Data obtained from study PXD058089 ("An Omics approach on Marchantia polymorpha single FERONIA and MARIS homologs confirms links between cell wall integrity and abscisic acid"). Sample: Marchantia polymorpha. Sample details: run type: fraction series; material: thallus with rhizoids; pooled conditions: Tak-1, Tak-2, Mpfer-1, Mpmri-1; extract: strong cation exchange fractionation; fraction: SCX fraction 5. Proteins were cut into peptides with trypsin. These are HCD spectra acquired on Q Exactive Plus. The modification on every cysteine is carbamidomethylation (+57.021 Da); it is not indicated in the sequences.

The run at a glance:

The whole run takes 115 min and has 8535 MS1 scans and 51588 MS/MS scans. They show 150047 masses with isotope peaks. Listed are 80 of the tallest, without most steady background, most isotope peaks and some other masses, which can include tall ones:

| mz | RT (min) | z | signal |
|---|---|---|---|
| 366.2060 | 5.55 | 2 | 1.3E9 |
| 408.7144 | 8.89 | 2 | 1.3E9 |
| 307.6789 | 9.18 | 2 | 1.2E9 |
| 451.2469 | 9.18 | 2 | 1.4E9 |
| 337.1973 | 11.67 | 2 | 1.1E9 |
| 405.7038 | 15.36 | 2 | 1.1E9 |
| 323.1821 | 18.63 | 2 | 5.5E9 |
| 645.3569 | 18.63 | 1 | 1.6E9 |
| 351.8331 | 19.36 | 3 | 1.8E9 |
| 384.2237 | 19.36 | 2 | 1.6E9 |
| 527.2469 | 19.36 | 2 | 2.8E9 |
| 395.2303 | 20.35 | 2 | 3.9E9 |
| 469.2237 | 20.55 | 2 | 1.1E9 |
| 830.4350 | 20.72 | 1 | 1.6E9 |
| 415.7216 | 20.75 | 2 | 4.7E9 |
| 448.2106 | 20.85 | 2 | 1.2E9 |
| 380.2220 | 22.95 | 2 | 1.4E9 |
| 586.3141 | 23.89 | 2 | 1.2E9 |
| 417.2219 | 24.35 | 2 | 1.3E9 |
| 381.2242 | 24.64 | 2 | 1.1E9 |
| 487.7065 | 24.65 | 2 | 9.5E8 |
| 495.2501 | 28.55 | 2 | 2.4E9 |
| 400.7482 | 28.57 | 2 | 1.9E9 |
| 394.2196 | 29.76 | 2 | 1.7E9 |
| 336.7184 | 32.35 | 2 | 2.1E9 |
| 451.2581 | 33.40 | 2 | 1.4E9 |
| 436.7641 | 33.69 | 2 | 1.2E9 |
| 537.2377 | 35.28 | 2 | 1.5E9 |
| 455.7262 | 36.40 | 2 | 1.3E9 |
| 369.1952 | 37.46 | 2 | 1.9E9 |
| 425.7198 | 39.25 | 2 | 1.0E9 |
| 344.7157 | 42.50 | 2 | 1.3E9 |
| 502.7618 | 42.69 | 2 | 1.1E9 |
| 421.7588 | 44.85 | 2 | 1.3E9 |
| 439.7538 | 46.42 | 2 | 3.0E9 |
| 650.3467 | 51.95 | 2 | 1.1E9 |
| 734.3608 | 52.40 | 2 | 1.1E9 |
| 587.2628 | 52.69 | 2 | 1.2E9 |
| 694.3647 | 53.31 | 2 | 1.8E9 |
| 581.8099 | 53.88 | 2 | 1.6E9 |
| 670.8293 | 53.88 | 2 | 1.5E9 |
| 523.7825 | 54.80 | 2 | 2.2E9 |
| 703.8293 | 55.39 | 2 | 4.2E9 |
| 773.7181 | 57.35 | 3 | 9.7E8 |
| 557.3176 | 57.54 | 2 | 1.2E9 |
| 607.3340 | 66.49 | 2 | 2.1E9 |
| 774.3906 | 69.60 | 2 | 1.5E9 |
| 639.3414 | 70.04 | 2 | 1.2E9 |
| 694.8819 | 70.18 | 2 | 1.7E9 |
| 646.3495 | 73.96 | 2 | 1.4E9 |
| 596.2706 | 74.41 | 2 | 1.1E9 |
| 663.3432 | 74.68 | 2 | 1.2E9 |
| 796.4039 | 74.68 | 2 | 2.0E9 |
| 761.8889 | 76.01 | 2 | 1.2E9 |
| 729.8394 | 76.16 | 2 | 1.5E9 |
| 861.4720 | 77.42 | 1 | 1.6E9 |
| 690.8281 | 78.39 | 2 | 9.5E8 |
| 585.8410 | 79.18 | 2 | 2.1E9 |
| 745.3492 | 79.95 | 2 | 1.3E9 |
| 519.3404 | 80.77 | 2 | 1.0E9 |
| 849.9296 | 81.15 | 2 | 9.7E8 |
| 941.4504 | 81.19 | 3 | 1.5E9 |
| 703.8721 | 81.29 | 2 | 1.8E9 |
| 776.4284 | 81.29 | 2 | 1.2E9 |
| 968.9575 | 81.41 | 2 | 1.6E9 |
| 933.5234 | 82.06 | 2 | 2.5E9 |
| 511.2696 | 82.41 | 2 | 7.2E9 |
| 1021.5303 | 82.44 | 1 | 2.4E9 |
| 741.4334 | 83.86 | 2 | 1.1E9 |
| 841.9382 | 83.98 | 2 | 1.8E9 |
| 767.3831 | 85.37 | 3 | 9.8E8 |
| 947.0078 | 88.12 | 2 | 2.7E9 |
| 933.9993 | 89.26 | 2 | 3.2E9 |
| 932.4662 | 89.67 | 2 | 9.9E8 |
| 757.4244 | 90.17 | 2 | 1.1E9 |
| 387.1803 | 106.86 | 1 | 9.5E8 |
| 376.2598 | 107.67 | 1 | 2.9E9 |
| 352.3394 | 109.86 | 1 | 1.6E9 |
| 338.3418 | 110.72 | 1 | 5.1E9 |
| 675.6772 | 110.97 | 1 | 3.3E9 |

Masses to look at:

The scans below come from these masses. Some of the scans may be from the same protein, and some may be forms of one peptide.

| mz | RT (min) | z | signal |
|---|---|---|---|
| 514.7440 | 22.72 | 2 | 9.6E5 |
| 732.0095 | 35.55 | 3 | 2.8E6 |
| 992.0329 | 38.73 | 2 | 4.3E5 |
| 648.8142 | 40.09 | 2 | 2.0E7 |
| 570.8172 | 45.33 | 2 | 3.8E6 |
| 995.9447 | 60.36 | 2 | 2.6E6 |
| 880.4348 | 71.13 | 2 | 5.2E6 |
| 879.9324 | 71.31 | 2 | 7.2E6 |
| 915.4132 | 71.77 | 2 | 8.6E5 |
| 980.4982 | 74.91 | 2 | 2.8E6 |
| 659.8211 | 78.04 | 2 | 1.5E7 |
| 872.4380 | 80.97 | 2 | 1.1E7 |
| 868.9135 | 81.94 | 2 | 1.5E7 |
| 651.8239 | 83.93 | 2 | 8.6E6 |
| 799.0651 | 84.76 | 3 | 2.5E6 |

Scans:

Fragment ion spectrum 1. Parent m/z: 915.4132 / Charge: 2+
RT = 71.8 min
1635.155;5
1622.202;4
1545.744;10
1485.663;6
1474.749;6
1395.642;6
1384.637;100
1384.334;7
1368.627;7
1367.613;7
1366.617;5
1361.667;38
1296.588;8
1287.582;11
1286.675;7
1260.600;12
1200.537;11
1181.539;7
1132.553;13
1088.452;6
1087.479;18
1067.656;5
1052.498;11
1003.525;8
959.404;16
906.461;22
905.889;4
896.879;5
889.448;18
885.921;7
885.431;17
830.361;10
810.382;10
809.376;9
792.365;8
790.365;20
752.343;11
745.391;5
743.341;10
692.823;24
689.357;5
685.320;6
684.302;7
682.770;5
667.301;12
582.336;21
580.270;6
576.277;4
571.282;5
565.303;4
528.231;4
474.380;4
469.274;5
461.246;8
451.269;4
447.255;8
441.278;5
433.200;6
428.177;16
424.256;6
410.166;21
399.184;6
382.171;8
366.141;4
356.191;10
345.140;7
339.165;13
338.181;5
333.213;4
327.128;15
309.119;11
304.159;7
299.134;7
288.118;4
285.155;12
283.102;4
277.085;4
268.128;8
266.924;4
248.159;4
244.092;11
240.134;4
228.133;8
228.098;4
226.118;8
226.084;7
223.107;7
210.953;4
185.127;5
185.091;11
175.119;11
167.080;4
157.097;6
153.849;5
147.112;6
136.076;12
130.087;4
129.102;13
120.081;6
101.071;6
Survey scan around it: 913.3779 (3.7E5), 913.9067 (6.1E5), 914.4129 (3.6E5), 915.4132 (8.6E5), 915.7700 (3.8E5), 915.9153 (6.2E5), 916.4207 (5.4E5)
Annotation: 101.071 -> imm Q; 120.081 -> imm F; 136.076 -> imm Y; 175.119 -> y1; 226.084 -> b2-H2O; 244.092 -> b2; 304.159 -> y2; 327.128 -> b3-H2O; 345.140 -> b3; 428.177 -> b4-H2O; 433.200 -> y3; 580.270 -> y4; 667.301 -> y5; 684.302 -> y11-NH3++; 692.823 -> y11++; 743.341 -> y12++; 830.361 -> y6; 959.404 -> y7; 1087.479 -> y8; 1200.537 -> y9; 1287.582 -> y10; 1366.617 -> y11-H2O; 1367.613 -> y11-NH3; 1368.627 -> y11-NH3 13C; 1384.637 -> y11; 1485.663 -> y12
Matches: {"ENTTPSLQEYSFEER": "99%"}
Protein: Uncharacterized protein (MARPO_0064s0049, A0A2R6WR94)
Probable co-eluting peptide: QGVAITQENSLLDNTAR [z=2] - 285.155 -> b3; 356.191 -> b4; 461.246 -> y4; 469.274 -> b5; 689.357 -> y6; 1132.553 -> y10; 1361.667 -> y12; 1474.749 -> y13

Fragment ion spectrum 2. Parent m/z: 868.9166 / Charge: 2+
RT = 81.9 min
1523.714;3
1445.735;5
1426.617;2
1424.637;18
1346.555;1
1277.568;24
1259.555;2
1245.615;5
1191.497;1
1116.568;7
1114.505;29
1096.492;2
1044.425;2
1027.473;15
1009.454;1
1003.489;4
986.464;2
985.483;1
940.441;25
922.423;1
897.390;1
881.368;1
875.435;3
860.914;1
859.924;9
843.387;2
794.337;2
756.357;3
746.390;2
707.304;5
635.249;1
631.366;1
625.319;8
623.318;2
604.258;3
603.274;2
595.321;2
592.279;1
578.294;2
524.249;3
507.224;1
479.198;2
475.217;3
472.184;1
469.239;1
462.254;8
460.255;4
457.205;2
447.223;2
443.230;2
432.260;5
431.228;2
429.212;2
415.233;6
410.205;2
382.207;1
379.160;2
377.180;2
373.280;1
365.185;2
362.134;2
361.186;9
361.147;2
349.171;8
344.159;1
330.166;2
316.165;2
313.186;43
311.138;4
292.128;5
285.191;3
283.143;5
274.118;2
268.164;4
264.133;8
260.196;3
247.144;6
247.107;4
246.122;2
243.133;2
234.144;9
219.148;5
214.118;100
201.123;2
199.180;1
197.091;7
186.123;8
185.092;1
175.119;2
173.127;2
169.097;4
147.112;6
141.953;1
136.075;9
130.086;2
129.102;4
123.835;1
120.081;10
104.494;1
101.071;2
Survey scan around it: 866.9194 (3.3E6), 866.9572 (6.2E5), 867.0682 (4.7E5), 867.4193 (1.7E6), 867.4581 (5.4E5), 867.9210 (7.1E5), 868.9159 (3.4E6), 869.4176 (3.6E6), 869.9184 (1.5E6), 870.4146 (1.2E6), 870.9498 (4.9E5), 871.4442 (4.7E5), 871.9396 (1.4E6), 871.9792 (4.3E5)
Annotation: 120.081 -> imm F; 129.102 -> y1-H2O; 130.086 -> y1-NH3; 136.075 -> imm Y; 147.112 -> y1; 185.092 -> int(SP); 186.123 -> a2; 197.091 -> b2-NH3; 214.118 -> b2; 219.148 -> int(VF-CO); 234.144 -> y2; 247.144 -> int(VF); 283.143 -> int(FY-CO); 285.191 -> a3; 311.138 -> int(FY); 313.186 -> b3; 349.171 -> y3; 361.186 -> int(NVF); 410.205 -> int(VFY); 432.260 -> a4; 443.230 -> b4-NH3; 460.255 -> b4; 462.254 -> y4; 479.198 -> int(PSMY); 524.249 -> int(NVFY); 592.279 -> int(PSMYL); 595.321 -> a5; 623.318 -> b5; 625.319 -> y5; 707.304 -> int(PSMYLD); 756.357 -> y6; 843.387 -> y7; 922.423 -> y8-H2O; 940.441 -> y8; 1009.454 -> y9-H2O; 1027.473 -> y9; 1096.492 -> y10-H2O; 1114.505 -> y10; 1259.555 -> y11-H2O; 1277.568 -> y11; 1424.637 -> y12; 1523.714 -> y13
Matches: {"VNVFYSSPSMYLDSK": "99%"}
Protein: Alpha-mannosidase (Mp_4g13950, A0AAF6B9P5)

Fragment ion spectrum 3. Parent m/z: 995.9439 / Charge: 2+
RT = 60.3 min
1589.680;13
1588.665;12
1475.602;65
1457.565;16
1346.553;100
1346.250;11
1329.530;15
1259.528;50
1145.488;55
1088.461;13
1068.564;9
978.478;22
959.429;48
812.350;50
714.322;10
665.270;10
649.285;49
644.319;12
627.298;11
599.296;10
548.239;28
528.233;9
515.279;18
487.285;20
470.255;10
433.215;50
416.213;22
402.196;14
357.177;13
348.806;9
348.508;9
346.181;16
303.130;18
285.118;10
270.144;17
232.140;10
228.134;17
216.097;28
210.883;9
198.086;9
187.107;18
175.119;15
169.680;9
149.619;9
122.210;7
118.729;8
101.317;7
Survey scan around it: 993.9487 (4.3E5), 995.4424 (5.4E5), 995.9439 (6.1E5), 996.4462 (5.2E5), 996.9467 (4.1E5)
Annotation: 175.119 -> y1; 187.107 -> b2; 198.086 -> int(TN-H2O); 216.097 -> int(TN); 228.134 -> int(NL); 232.140 -> y2; 270.144 -> b3-H2O; 285.118 -> int(STN-H2O); 303.130 -> int(STN); 346.181 -> y3; 357.177 -> int(NLE); 402.196 -> b4; 416.213 -> int(STNL); 433.215 -> y4; 487.285 -> a5; 515.279 -> b5; 548.239 -> y5; 627.298 -> b6-NH3; 644.319 -> b6; 649.285 -> y6; 665.270 -> y12-NH3++; 714.322 -> b7-NH3; 812.350 -> y7; 959.429 -> y8; 1088.461 -> y9; 1145.488 -> y10; 1259.528 -> y11; 1329.530 -> y12-NH3; 1346.553 -> y12; 1457.565 -> y13-H2O; 1475.602 -> y13; 1588.665 -> y14; 1589.680 -> y14 13C
Matches: {"VSTNLESNGEFYTDSNGR with an M+1 precursor": "99%"}
Protein: Alpha-mannosidase (Mp_4g13950, A0AAF6B9P5)

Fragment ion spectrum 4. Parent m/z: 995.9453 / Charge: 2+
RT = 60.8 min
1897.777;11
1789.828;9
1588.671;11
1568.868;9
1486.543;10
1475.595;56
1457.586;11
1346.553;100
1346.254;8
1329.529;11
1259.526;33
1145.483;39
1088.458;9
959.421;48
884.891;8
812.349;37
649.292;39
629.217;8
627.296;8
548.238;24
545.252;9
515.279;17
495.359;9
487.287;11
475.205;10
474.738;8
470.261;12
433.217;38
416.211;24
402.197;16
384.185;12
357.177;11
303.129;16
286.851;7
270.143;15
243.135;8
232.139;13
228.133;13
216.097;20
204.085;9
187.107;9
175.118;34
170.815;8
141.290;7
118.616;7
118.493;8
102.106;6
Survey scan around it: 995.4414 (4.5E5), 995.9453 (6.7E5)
Annotation: 175.118 -> y1; 187.107 -> b2; 216.097 -> int(TN); 228.133 -> int(NL); 232.139 -> y2; 270.143 -> b3-H2O; 303.129 -> int(STN); 357.177 -> int(NLE); 384.185 -> b4-H2O; 402.197 -> b4; 416.211 -> int(STNL); 433.217 -> y4; 487.287 -> a5; 515.279 -> b5; 548.238 -> y5; 627.296 -> b6-NH3; 649.292 -> y6; 812.349 -> y7; 959.421 -> y8; 1088.458 -> y9; 1145.483 -> y10; 1259.526 -> y11; 1329.529 -> y12-NH3; 1346.553 -> y12; 1457.586 -> y13-H2O; 1475.595 -> y13; 1588.671 -> y14
Matches: {"VSTNLESNGEFYTDSNGR with an M+1 precursor": "99%"}
Protein: Alpha-mannosidase (Mp_4g13950, A0AAF6B9P5)

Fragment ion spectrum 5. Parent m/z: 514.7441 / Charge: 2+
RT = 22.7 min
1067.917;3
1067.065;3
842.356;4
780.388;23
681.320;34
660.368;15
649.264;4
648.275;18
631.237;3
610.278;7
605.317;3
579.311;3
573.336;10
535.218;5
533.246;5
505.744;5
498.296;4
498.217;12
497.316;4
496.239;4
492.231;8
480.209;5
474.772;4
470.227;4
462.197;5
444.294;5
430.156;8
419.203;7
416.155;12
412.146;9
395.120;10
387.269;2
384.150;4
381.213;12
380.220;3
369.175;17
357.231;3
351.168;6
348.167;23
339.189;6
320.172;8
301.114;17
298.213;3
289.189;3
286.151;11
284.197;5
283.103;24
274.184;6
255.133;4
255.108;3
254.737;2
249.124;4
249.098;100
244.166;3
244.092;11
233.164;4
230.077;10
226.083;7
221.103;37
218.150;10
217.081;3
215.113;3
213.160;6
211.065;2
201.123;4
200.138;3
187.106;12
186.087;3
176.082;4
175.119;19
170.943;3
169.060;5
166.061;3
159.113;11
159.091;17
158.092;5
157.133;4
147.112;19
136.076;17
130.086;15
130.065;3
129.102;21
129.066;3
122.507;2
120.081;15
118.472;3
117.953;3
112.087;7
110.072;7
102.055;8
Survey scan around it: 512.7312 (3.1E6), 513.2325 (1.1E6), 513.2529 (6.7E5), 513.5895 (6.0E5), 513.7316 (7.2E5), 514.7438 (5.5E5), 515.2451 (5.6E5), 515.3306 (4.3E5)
Annotation: 110.072 -> imm H; 129.102 -> y1-H2O; 130.086 -> y1-NH3; 136.076 -> imm Y; 147.112 -> y1; 158.092 -> int(AN-CO); 186.087 -> int(AN); 200.138 -> y2-H2O; 201.123 -> y2-NH3; 218.150 -> y2; 221.103 -> a2; 230.077 -> int(ND); 249.098 -> b2; 301.114 -> int(AND); 320.172 -> a3; 348.167 -> b3; 381.213 -> y3; 419.203 -> b4; 496.239 -> y4; 533.246 -> b5; 610.278 -> y5; 648.275 -> b6; 681.320 -> y6; 780.388 -> y7
Matches: {"[Gln->pyro-Glu]-QHVANDYAK": "99%"}
Protein: Alpha-mannosidase (Mp_4g13950, A0AAF6B9P5)

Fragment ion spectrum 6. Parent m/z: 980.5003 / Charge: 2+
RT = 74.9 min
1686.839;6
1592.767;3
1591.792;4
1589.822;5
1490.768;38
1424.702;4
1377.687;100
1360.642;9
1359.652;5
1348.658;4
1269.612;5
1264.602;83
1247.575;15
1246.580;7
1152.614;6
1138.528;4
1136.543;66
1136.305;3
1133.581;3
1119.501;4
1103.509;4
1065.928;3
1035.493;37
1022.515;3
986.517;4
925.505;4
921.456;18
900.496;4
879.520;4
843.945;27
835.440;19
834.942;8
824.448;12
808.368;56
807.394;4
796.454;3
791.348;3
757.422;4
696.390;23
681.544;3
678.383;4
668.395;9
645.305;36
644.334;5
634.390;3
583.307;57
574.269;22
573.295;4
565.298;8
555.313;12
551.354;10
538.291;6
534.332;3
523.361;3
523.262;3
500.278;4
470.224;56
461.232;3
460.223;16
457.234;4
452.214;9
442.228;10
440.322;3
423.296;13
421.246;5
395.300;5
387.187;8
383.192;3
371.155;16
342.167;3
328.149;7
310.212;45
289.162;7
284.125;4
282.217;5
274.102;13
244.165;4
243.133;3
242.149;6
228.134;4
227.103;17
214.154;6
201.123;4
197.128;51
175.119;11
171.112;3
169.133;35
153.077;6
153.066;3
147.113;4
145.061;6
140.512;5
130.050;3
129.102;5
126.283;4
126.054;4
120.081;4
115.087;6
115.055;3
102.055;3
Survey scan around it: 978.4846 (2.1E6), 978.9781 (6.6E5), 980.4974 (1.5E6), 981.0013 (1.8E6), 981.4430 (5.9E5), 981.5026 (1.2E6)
Annotation: 102.055 -> imm E; 145.061 -> b2; 169.133 -> int(PV-CO); 175.119 -> y1; 197.128 -> int(PV); 214.154 -> int(LQ-CO); 227.103 -> int(EP); 228.134 -> int(NI); 242.149 -> int(LQ); 274.102 -> b3; 284.125 -> int(GEP); 289.162 -> y3; 310.212 -> int(PVI); 371.155 -> b4; 383.192 -> int(GEPV); 423.296 -> int(PVIL); 442.228 -> a5; 452.214 -> b5-H2O; 460.223 -> y5; 461.232 -> y9++; 470.224 -> b5; 551.354 -> int(PVILQ); 555.313 -> a6; 565.298 -> b6-H2O; 574.269 -> y6; 583.307 -> b6; 645.305 -> y7; 668.395 -> a7; 678.383 -> b7-H2O; 696.390 -> b7; 791.348 -> y8-NH3; 796.454 -> a8; 808.368 -> y8; 824.448 -> b8; 834.942 -> y16-H2O++; 835.440 -> y16-NH3++; 843.945 -> y16++; 921.456 -> y9; 925.505 -> b9; 1022.515 -> b10-NH3; 1035.493 -> y10; 1136.543 -> y11; 1152.614 -> b11; 1246.580 -> y12-H2O; 1247.575 -> y12-NH3; 1264.602 -> y12; 1377.687 -> y13; 1490.768 -> y14; 1589.822 -> y15
Matches: {"SGEPVILQTNIYANGNGGR": "99%"}
Protein: Xyloglucan endotransglucosylase/hydrolase (MARPO_0177s0014, A0A2R6W2C1)

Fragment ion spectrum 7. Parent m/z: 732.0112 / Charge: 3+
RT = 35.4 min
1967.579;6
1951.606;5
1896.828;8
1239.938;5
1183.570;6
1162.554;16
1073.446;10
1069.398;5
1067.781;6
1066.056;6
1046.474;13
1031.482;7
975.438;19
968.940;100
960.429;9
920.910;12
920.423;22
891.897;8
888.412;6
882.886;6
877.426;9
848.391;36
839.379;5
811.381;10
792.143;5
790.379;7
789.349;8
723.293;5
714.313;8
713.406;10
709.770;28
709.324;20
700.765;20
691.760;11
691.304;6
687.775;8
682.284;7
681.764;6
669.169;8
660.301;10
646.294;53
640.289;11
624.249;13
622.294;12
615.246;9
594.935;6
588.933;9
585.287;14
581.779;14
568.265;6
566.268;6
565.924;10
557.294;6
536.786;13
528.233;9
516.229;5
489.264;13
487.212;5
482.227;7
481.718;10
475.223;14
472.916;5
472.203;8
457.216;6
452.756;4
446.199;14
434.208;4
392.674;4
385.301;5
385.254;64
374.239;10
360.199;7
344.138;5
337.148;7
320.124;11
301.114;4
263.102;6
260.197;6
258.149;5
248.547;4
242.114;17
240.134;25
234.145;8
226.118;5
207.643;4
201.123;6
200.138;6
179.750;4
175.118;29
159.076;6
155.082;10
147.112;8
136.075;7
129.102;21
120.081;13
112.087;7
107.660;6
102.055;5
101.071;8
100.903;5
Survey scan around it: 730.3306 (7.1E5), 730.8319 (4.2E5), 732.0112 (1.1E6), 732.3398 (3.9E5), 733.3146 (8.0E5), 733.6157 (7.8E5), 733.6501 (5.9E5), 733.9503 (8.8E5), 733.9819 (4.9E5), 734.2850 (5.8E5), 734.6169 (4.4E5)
Annotation: 101.071 -> imm Q; 102.055 -> imm E; 112.087 -> imm R-NH3; 159.076 -> b2; 175.118 -> y1; 240.134 -> b3-H2O; 242.114 -> int(PGS); 258.149 -> b3; 566.268 -> b12-NH3++; 646.294 -> y18+++; 660.301 -> y5; 789.349 -> y6; 811.381 -> b9; 839.379 -> y15-H2O++; 848.391 -> y15++; 882.886 -> y16-H2O++; 888.412 -> y7; 891.897 -> y16++; 920.423 -> y17++; 960.429 -> y18-NH3++; 968.940 -> y18++; 975.438 -> y8; 1046.474 -> y9
Matches: {"ASVPGSPQSAEHASVEQNNER": "99%"}
Protein: Alpha-mannosidase (Mp_4g13950, A0AAF6B9P5)

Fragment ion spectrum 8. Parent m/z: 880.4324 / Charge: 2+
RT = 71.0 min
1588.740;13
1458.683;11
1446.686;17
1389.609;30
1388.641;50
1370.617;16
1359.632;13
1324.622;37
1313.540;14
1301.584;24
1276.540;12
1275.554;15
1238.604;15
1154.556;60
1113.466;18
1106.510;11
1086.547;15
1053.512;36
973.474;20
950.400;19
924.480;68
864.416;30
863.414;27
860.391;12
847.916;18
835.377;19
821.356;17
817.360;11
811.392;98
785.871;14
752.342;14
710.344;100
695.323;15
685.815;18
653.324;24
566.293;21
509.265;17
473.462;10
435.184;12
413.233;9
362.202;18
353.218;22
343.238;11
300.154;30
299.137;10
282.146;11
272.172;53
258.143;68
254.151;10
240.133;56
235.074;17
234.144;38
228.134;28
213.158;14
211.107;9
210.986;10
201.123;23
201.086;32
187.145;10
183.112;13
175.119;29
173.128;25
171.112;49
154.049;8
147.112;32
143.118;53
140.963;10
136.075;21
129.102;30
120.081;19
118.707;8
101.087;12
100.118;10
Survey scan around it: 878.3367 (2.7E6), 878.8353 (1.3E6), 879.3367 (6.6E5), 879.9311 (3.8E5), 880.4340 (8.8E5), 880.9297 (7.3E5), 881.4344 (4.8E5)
Annotation: 120.081 -> imm F; 129.102 -> y1-H2O; 143.118 -> a2; 147.112 -> y1; 171.112 -> b2; 173.128 -> int(SL-CO); 183.112 -> int(SL-H2O); 201.123 -> int(SL); 234.144 -> y2; 235.074 -> int(SM[Oxidation]); 240.133 -> b3-H2O; 258.143 -> b3; 353.218 -> b4-H2O; 362.202 -> y3; 509.265 -> y4; 566.293 -> y5; 653.324 -> y6; 685.815 -> y13-H2O++; 710.344 -> y7; 785.871 -> y15-H2O++; 811.392 -> y8; 817.360 -> b8-H2O; 835.377 -> b8; 924.480 -> y9; 1053.512 -> y10; 1154.556 -> y11; 1301.584 -> y12; 1370.617 -> y13-H2O; 1388.641 -> y13; 1588.740 -> y15
Matches: {"AVSLSM[Oxidation]TELTGSGFQSK with an M+1 precursor": "99%"}
Protein: Xyloglucan endotransglucosylase/hydrolase (MARPO_0177s0014, A0A2R6W2C1)

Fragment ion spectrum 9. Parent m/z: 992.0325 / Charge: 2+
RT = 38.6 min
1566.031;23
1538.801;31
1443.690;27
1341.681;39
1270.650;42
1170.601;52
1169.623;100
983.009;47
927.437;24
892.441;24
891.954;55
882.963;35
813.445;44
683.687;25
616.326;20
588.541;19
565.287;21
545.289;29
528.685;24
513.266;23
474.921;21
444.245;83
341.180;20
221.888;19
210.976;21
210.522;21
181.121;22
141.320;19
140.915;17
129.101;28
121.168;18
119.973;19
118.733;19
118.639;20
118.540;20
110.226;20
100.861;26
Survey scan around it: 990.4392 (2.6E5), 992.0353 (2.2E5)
Annotation: 129.101 -> y1-H2O; 341.180 -> int(APAT); 444.245 -> y4; 513.266 -> int(PATATA); 545.289 -> y5; 616.326 -> y6; 813.445 -> b9; 882.963 -> y20-H2O++; 891.954 -> y20++; 983.009 -> precursor-NH3++; 1169.623 -> y13; 1270.650 -> y14; 1341.681 -> y15; 1538.801 -> b18
Matches: {"KAPATATATPAATAAAATPAEK with an M+1 precursor": "90%"}
Protein: Uncharacterized protein (AXG93_1976s1310, A0A176VG87)

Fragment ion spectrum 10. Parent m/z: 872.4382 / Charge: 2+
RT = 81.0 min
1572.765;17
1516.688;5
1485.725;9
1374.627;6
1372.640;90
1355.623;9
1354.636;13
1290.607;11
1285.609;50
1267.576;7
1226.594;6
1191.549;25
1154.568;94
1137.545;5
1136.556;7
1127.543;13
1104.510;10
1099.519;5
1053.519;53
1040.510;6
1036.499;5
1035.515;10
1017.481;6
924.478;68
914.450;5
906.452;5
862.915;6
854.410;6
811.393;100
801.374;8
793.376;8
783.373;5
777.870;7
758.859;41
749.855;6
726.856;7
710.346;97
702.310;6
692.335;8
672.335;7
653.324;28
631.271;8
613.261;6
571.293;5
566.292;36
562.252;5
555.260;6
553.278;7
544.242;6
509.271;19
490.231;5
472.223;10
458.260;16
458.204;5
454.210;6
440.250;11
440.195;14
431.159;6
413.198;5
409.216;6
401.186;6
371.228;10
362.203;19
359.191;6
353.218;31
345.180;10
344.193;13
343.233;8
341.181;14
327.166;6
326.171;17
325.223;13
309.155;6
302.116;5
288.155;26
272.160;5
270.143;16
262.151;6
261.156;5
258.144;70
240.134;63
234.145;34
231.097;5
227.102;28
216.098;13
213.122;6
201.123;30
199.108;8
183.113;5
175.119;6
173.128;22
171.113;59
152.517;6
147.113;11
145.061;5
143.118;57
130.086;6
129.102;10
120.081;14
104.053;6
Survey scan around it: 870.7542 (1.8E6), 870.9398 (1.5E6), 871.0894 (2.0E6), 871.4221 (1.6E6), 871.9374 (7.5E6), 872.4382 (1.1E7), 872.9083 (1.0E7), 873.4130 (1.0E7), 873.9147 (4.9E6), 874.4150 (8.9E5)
Annotation: 104.053 -> imm M; 120.081 -> imm F; 129.102 -> y1-H2O; 130.086 -> y1-NH3; 143.118 -> a2; 145.061 -> int(GS); 147.113 -> y1; 171.113 -> b2; 173.128 -> int(SL-CO); 183.113 -> int(SL-H2O); 201.123 -> int(SL); 216.098 -> int(QS); 231.097 -> int(TE); 234.145 -> y2; 240.134 -> b3-H2O; 258.144 -> b3; 270.143 -> int(SLS-H2O); 272.160 -> int(LTG); 288.155 -> int(SLS); 343.233 -> a4; 344.193 -> y3-H2O; 345.180 -> y3-NH3; 353.218 -> b4-H2O; 359.191 -> int(LTGS); 362.203 -> y3; 371.228 -> b4; 440.250 -> b5-H2O; 458.260 -> b5; 509.271 -> y4; 566.292 -> y5; 571.293 -> b6-H2O; 653.324 -> y6; 672.335 -> b7-H2O; 692.335 -> y7-H2O; 710.346 -> y7; 777.870 -> y15-H2O++; 793.376 -> y8-H2O; 801.374 -> b8-H2O; 811.393 -> y8; 924.478 -> y9; 1035.515 -> y10-H2O; 1036.499 -> y10-NH3; 1053.519 -> y10; 1136.556 -> y11-H2O; 1137.545 -> y11-NH3; 1154.568 -> y11; 1285.609 -> y12; 1354.636 -> y13-H2O; 1355.623 -> y13-NH3; 1372.640 -> y13; 1485.725 -> y14; 1572.765 -> y15
Matches: {"AVSLSMTELTGSGFQSK with an M+1 precursor": "99%"}
Protein: Xyloglucan endotransglucosylase/hydrolase (MARPO_0177s0014, A0A2R6W2C1)

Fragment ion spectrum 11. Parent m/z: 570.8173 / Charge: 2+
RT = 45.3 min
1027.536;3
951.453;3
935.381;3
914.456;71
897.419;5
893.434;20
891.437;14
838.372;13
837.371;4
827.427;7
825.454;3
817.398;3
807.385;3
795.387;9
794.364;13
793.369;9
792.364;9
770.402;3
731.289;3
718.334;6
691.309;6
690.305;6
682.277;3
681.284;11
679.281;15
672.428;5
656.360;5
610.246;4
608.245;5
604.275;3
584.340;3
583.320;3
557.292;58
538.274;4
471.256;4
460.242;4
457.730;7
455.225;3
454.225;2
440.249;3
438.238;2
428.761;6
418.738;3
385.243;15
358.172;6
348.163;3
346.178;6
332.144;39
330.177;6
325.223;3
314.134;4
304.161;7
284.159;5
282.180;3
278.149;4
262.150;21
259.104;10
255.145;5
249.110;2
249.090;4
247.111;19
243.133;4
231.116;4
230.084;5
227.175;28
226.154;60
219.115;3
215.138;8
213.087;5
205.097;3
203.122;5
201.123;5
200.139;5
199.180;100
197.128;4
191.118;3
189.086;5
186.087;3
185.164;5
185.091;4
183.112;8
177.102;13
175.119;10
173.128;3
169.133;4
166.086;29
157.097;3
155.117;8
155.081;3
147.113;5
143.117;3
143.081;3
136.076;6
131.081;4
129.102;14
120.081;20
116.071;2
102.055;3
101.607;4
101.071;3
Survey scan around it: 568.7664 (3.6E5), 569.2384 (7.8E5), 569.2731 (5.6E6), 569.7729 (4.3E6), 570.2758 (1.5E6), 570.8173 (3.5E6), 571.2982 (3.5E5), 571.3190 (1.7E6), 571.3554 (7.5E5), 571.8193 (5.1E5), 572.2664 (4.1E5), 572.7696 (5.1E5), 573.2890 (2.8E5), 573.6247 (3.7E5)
Annotation: 102.055 -> y1-H2O; 199.180 -> a2; 227.175 -> b2; 259.104 -> int(SGN); 314.134 -> y3-H2O; 325.223 -> int(VPK); 332.144 -> y3; 358.172 -> int(SGNV); 457.730 -> y9++; 460.242 -> y4; 557.292 -> y5; 584.340 -> b6; 656.360 -> y6; 770.402 -> y7; 827.427 -> y8; 897.419 -> y9-NH3; 914.456 -> y9; 1027.536 -> y10
Matches: {"LISGNVPKPDT": "99%"}
Protein: Alpha-mannosidase (Mp_4g13950, A0AAF6B9P5)

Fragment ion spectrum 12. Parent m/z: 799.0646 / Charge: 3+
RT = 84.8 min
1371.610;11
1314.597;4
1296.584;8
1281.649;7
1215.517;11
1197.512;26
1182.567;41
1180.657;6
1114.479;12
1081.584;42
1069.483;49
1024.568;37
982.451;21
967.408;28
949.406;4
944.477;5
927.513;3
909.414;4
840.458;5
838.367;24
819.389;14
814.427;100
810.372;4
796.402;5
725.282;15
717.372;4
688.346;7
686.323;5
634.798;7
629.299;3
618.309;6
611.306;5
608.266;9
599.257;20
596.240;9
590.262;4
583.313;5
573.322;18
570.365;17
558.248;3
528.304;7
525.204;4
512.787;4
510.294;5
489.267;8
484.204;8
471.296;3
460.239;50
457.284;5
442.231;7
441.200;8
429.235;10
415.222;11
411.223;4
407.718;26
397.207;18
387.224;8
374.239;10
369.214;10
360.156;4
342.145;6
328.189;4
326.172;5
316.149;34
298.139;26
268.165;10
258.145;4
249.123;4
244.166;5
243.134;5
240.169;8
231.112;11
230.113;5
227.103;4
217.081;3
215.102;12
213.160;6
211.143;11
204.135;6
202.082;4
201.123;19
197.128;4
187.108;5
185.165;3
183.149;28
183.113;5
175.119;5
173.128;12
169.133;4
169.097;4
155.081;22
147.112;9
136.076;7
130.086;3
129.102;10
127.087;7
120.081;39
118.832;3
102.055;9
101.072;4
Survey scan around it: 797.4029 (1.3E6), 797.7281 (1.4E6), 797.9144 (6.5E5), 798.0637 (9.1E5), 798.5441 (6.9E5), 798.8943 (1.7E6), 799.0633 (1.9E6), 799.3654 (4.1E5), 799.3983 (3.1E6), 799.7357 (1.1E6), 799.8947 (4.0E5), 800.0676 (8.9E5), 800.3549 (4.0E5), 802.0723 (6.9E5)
Annotation: 102.055 -> imm E; 120.081 -> imm F; 127.087 -> int(GP-CO); 129.102 -> y1-H2O; 130.086 -> y1-NH3; 147.112 -> y1; 155.081 -> int(GP); 169.133 -> int(PV-CO); 173.128 -> int(TV-CO); 183.113 -> int(TV-H2O); 183.149 -> int(PI-CO); 187.108 -> y2-NH3; 197.128 -> int(PV); 201.123 -> int(TV); 202.082 -> b2; 204.135 -> y2; 211.143 -> int(PI); 231.112 -> int(FT-H2O); 243.134 -> int(EI); 249.123 -> int(FT); 258.145 -> int(TVG); 268.165 -> int(GPI); 326.172 -> int(PVE); 374.239 -> y4; 407.718 -> y8++; 441.200 -> int(PVED); 484.204 -> b9++; 489.267 -> y5; 512.787 -> y10++; 525.204 -> b5; 596.240 -> b6; 599.257 -> b11-H2O++; 608.266 -> b11++; 611.306 -> int(PVEDGL); 618.309 -> y6; 717.372 -> y7; 725.282 -> b7; 810.372 -> a8; 814.427 -> y8; 838.367 -> b8; 927.513 -> y9; 949.406 -> b9-H2O; 967.408 -> b9; 1024.568 -> y10; 1081.584 -> y11; 1114.479 -> b10; 1180.657 -> y12; 1197.512 -> b11-H2O; 1215.517 -> b11; 1296.584 -> b12-H2O; 1314.597 -> b12; 1371.610 -> b13
Matches: {"SNADHAEIEFTVGPIPVEDGLGK": "99%"}
Protein: Alpha-mannosidase (Mp_4g13950, A0AAF6B9P5)

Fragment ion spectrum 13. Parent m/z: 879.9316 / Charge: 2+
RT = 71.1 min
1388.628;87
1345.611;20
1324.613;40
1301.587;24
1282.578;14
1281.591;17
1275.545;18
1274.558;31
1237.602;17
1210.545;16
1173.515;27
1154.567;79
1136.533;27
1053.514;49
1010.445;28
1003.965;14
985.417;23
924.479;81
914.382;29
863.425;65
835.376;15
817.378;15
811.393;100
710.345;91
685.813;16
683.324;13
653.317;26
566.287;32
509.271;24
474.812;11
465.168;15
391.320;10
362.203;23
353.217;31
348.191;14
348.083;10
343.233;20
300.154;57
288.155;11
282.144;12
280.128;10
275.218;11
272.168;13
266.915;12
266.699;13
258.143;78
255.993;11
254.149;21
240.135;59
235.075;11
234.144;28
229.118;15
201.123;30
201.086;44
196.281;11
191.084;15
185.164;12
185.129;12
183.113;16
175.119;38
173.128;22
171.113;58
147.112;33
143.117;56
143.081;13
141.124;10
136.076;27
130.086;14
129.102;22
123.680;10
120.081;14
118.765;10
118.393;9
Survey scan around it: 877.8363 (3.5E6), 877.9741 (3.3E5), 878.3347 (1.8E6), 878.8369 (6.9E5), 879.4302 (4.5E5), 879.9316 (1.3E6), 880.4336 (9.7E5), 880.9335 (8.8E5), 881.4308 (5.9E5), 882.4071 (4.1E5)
Annotation: 120.081 -> imm F; 129.102 -> y1-H2O; 130.086 -> y1-NH3; 143.117 -> a2; 147.112 -> y1; 171.113 -> b2; 173.128 -> int(SL-CO); 183.113 -> int(SL-H2O); 201.123 -> int(SL); 234.144 -> y2; 235.075 -> int(SM[Oxidation]); 240.135 -> b3-H2O; 258.143 -> b3; 288.155 -> int(SLS); 353.217 -> b4-H2O; 362.203 -> y3; 509.271 -> y4; 566.287 -> y5; 653.317 -> y6; 685.813 -> y13-H2O++; 710.345 -> y7; 811.393 -> y8; 817.378 -> b8-H2O; 835.376 -> b8; 924.479 -> y9; 1053.514 -> y10; 1154.567 -> y11; 1237.602 -> y12-CH4SO; 1301.587 -> y12; 1388.628 -> y13
Matches: {"AVSLSM[Oxidation]TELTGSGFQSK": "99%"}
Protein: Xyloglucan endotransglucosylase/hydrolase (MARPO_0177s0014, A0A2R6W2C1)

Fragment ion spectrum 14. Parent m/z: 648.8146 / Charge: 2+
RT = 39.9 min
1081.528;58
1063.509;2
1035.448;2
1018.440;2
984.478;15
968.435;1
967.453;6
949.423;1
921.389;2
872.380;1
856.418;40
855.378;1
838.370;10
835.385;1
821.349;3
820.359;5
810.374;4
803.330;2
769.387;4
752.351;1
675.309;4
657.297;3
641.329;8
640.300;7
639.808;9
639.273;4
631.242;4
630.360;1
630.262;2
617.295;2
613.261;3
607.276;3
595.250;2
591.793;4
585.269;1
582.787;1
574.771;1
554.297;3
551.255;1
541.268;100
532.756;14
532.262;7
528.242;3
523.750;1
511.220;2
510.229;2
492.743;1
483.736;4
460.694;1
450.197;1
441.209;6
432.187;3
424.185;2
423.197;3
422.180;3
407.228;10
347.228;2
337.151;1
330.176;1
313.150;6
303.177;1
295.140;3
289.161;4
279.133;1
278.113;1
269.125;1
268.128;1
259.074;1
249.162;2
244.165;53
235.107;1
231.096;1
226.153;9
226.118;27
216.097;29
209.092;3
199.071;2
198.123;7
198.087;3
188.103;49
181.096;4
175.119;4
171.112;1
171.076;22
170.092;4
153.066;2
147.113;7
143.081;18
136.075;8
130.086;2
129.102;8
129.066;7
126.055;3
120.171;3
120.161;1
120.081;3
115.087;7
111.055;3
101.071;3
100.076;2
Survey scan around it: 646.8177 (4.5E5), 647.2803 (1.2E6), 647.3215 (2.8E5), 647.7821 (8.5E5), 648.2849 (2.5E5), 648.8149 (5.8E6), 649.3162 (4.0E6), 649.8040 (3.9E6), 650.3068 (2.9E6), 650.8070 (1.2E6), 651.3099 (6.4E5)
Annotation: 101.071 -> imm Q; 120.081 -> imm F; 129.102 -> y1-H2O; 130.086 -> y1-NH3; 136.075 -> imm Y; 147.113 -> y1; 188.103 -> a2; 198.087 -> b2-H2O; 198.123 -> int(PQ-CO); 199.071 -> b2-NH3; 216.097 -> b2; 226.118 -> int(PQ); 226.153 -> y2-H2O; 235.107 -> int(SF); 244.165 -> y2; 295.140 -> b3-H2O; 313.150 -> b3; 407.228 -> y3; 423.197 -> b4-H2O; 424.185 -> b4-NH3; 441.209 -> b4; 450.197 -> int(SQSF); 483.736 -> y8-H2O++; 492.743 -> y8++; 510.229 -> b5-H2O; 528.242 -> b5; 532.262 -> y9-H2O++; 532.756 -> y9-NH3++; 541.268 -> y9++; 554.297 -> y4; 582.787 -> y10-H2O++; 591.793 -> y10++; 639.273 -> b6-NH3; 639.808 -> precursor-H2O++; 640.300 -> precursor-NH3++; 641.329 -> y5; 675.309 -> int(PQSQSF); 769.387 -> y6; 856.418 -> y7; 967.453 -> y8-NH3; 984.478 -> y8; 1035.448 -> b9-H2O; 1081.528 -> y9
Matches: {"NTPQSQSFYPK": "99%"}
Protein: Xyloglucan endotransglucosylase/hydrolase (MARPO_0177s0014, A0A2R6W2C1)

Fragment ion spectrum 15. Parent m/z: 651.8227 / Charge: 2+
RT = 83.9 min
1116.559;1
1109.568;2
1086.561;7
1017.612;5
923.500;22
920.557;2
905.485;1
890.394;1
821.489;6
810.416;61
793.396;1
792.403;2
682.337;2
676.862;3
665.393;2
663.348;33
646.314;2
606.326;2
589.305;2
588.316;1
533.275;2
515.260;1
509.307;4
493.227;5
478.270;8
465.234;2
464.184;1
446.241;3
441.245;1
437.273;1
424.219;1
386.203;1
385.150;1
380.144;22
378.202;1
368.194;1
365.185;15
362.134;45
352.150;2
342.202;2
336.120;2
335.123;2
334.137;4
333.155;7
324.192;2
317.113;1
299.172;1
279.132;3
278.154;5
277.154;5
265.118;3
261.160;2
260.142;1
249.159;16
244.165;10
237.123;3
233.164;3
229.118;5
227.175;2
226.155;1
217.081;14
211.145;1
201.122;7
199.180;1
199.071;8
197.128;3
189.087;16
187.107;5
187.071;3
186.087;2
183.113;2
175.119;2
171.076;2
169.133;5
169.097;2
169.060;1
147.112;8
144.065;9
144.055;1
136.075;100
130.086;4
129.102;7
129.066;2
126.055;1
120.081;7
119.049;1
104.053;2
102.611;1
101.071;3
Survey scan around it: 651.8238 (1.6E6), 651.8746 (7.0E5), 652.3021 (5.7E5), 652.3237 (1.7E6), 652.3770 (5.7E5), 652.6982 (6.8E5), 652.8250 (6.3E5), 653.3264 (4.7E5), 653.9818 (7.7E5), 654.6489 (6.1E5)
Annotation: 101.071 -> imm Q; 104.053 -> imm M; 120.081 -> imm F; 129.102 -> y1-H2O; 130.086 -> y1-NH3; 136.075 -> imm Y; 147.112 -> y1; 183.113 -> int(LS-H2O); 186.087 -> int(GQ); 189.087 -> a2; 199.071 -> b2-H2O; 201.122 -> int(LS); 217.081 -> b2; 233.164 -> int(LF-CO); 237.123 -> int(TY-CO); 249.159 -> int(YL-CO); 260.142 -> y2-H2O; 261.160 -> int(LF); 265.118 -> int(TY); 277.154 -> int(YL); 278.154 -> y2; 299.172 -> int(GQL); 333.155 -> int(FGQ); 352.150 -> a3; 362.134 -> b3-H2O; 365.185 -> y3; 378.202 -> int(TYL); 380.144 -> b3; 386.203 -> int(GQLS); 424.219 -> int(YLF); 446.241 -> int(LFGQ); 465.234 -> a4; 478.270 -> y4; 493.227 -> b4; 588.316 -> y5-H2O; 589.305 -> y5-NH3; 606.326 -> y5; 663.348 -> y6; 792.403 -> y7-H2O; 793.396 -> y7-NH3; 810.416 -> y7; 905.485 -> y8-H2O; 923.500 -> y8; 1086.561 -> y9
Matches: {"DTYLFGQLSMK": "99%"}
Protein: Xyloglucan endotransglucosylase/hydrolase (MARPO_0177s0014, A0A2R6W2C1)

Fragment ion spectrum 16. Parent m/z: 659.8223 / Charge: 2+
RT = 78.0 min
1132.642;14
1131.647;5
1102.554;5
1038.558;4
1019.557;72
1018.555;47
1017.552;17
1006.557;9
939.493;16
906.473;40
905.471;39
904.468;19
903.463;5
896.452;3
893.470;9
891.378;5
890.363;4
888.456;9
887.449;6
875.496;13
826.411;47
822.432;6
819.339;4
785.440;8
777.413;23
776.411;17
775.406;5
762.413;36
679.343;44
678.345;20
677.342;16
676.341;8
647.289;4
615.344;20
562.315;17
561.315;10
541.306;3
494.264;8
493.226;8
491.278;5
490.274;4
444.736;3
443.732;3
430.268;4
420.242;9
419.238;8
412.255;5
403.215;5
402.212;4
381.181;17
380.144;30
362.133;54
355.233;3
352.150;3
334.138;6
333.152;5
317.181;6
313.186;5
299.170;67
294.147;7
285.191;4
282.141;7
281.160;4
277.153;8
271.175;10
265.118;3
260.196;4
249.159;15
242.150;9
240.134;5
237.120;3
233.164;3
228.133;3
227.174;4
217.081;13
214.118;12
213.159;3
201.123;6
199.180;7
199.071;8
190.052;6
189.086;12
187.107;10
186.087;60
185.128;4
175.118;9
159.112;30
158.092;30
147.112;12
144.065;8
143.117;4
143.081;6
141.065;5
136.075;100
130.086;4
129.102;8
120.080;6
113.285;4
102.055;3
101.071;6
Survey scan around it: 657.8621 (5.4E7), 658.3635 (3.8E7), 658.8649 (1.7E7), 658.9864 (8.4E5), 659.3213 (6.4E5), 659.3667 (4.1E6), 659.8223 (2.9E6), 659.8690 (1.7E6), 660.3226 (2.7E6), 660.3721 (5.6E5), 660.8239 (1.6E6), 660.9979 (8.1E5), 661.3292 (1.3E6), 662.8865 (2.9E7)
Relative to scan 15, this peptide measures about 16.00 Da heavier. Shared peaks include that scan's b2, b3, b4 and y1. Shifted by that mass: that scan's y2 to 294.147, y3 to 381.181, y4 to 494.264, y6 to 679.343, y7 to 826.411.
Annotation: 101.071 -> imm Q; 120.080 -> imm F; 129.102 -> y1-H2O; 130.086 -> y1-NH3; 136.075 -> imm Y; 147.112 -> y1; 189.086 -> a2; 199.071 -> b2-H2O; 217.081 -> b2; 294.147 -> y2; 299.170 -> int(GQL); 317.181 -> y3-CH4SO; 333.152 -> int(FGQ); 352.150 -> a3; 362.133 -> b3-H2O; 380.144 -> b3; 381.181 -> y3; 430.268 -> y4-CH4SO; 493.226 -> b4; 494.264 -> y4; 615.344 -> y6-CH4SO; 679.343 -> y6; 762.413 -> y7-CH4SO; 826.411 -> y7; 875.496 -> y8-CH4SO; 939.493 -> y8; 1038.558 -> y9-CH4SO; 1102.554 -> y9
Matches: {"DTYLFGQLSM[Oxidation]K": "99%"}
Protein: Xyloglucan endotransglucosylase/hydrolase (MARPO_0177s0014, A0A2R6W2C1)

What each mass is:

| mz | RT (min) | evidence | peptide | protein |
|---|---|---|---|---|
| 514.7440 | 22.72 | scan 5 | [Gln->pyro-Glu]-QHVANDYAK | Alpha-mannosidase (A0AAF6B9P5) |
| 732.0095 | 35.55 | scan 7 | ASVPGSPQSAEHASVEQNNER | Alpha-mannosidase (A0AAF6B9P5) |
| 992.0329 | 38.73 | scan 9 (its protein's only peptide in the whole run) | KAPATATATPAATAAAATPAEK with an M+1 precursor | Uncharacterized protein (A0A176VG87) (rests on one peptide) |
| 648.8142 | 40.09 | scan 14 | NTPQSQSFYPK | Xyloglucan endotransglucosylase/hydrolase (A0A2R6W2C1) |
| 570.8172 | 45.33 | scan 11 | LISGNVPKPDT | Alpha-mannosidase (A0AAF6B9P5) |
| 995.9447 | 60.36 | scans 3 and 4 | VSTNLESNGEFYTDSNGR with an M+1 precursor | Alpha-mannosidase (A0AAF6B9P5) |
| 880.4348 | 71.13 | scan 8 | AVSLSM[Oxidation]TELTGSGFQSK with an M+1 precursor | Xyloglucan endotransglucosylase/hydrolase (A0A2R6W2C1) |
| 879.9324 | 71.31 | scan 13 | AVSLSM[Oxidation]TELTGSGFQSK | Xyloglucan endotransglucosylase/hydrolase (A0A2R6W2C1) |
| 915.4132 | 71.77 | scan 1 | ENTTPSLQEYSFEER | Uncharacterized protein (A0A2R6WR94) |
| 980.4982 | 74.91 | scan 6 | SGEPVILQTNIYANGNGGR | Xyloglucan endotransglucosylase/hydrolase (A0A2R6W2C1) |
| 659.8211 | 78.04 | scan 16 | DTYLFGQLSM[Oxidation]K | Xyloglucan endotransglucosylase/hydrolase (A0A2R6W2C1) |
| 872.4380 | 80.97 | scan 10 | AVSLSMTELTGSGFQSK with an M+1 precursor | Xyloglucan endotransglucosylase/hydrolase (A0A2R6W2C1) |
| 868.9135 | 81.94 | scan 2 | VNVFYSSPSMYLDSK | Alpha-mannosidase (A0AAF6B9P5) |
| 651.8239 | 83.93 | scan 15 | DTYLFGQLSMK | Xyloglucan endotransglucosylase/hydrolase (A0A2R6W2C1) |
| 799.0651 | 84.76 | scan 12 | SNADHAEIEFTVGPIPVEDGLGK | Alpha-mannosidase (A0AAF6B9P5) |

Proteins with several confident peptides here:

- Scans 2, 3, 4, 5, 7, 11 and 12: 6 peptides of Alpha-mannosidase (Mp_4g13950, A0AAF6B9P5). These scans cover residues 339-353, 440-448, 468-478, 624-644, 753-775 and 781-798 of its 1063 residues.
- Scans 6, 8, 10, 13, 14, 15 and 16: 4 peptides of Xyloglucan endotransglucosylase/hydrolase (MARPO_0177s0014, A0A2R6W2C1). These scans cover residues 62-89, 125-143 and 183-193 of its 304 residues.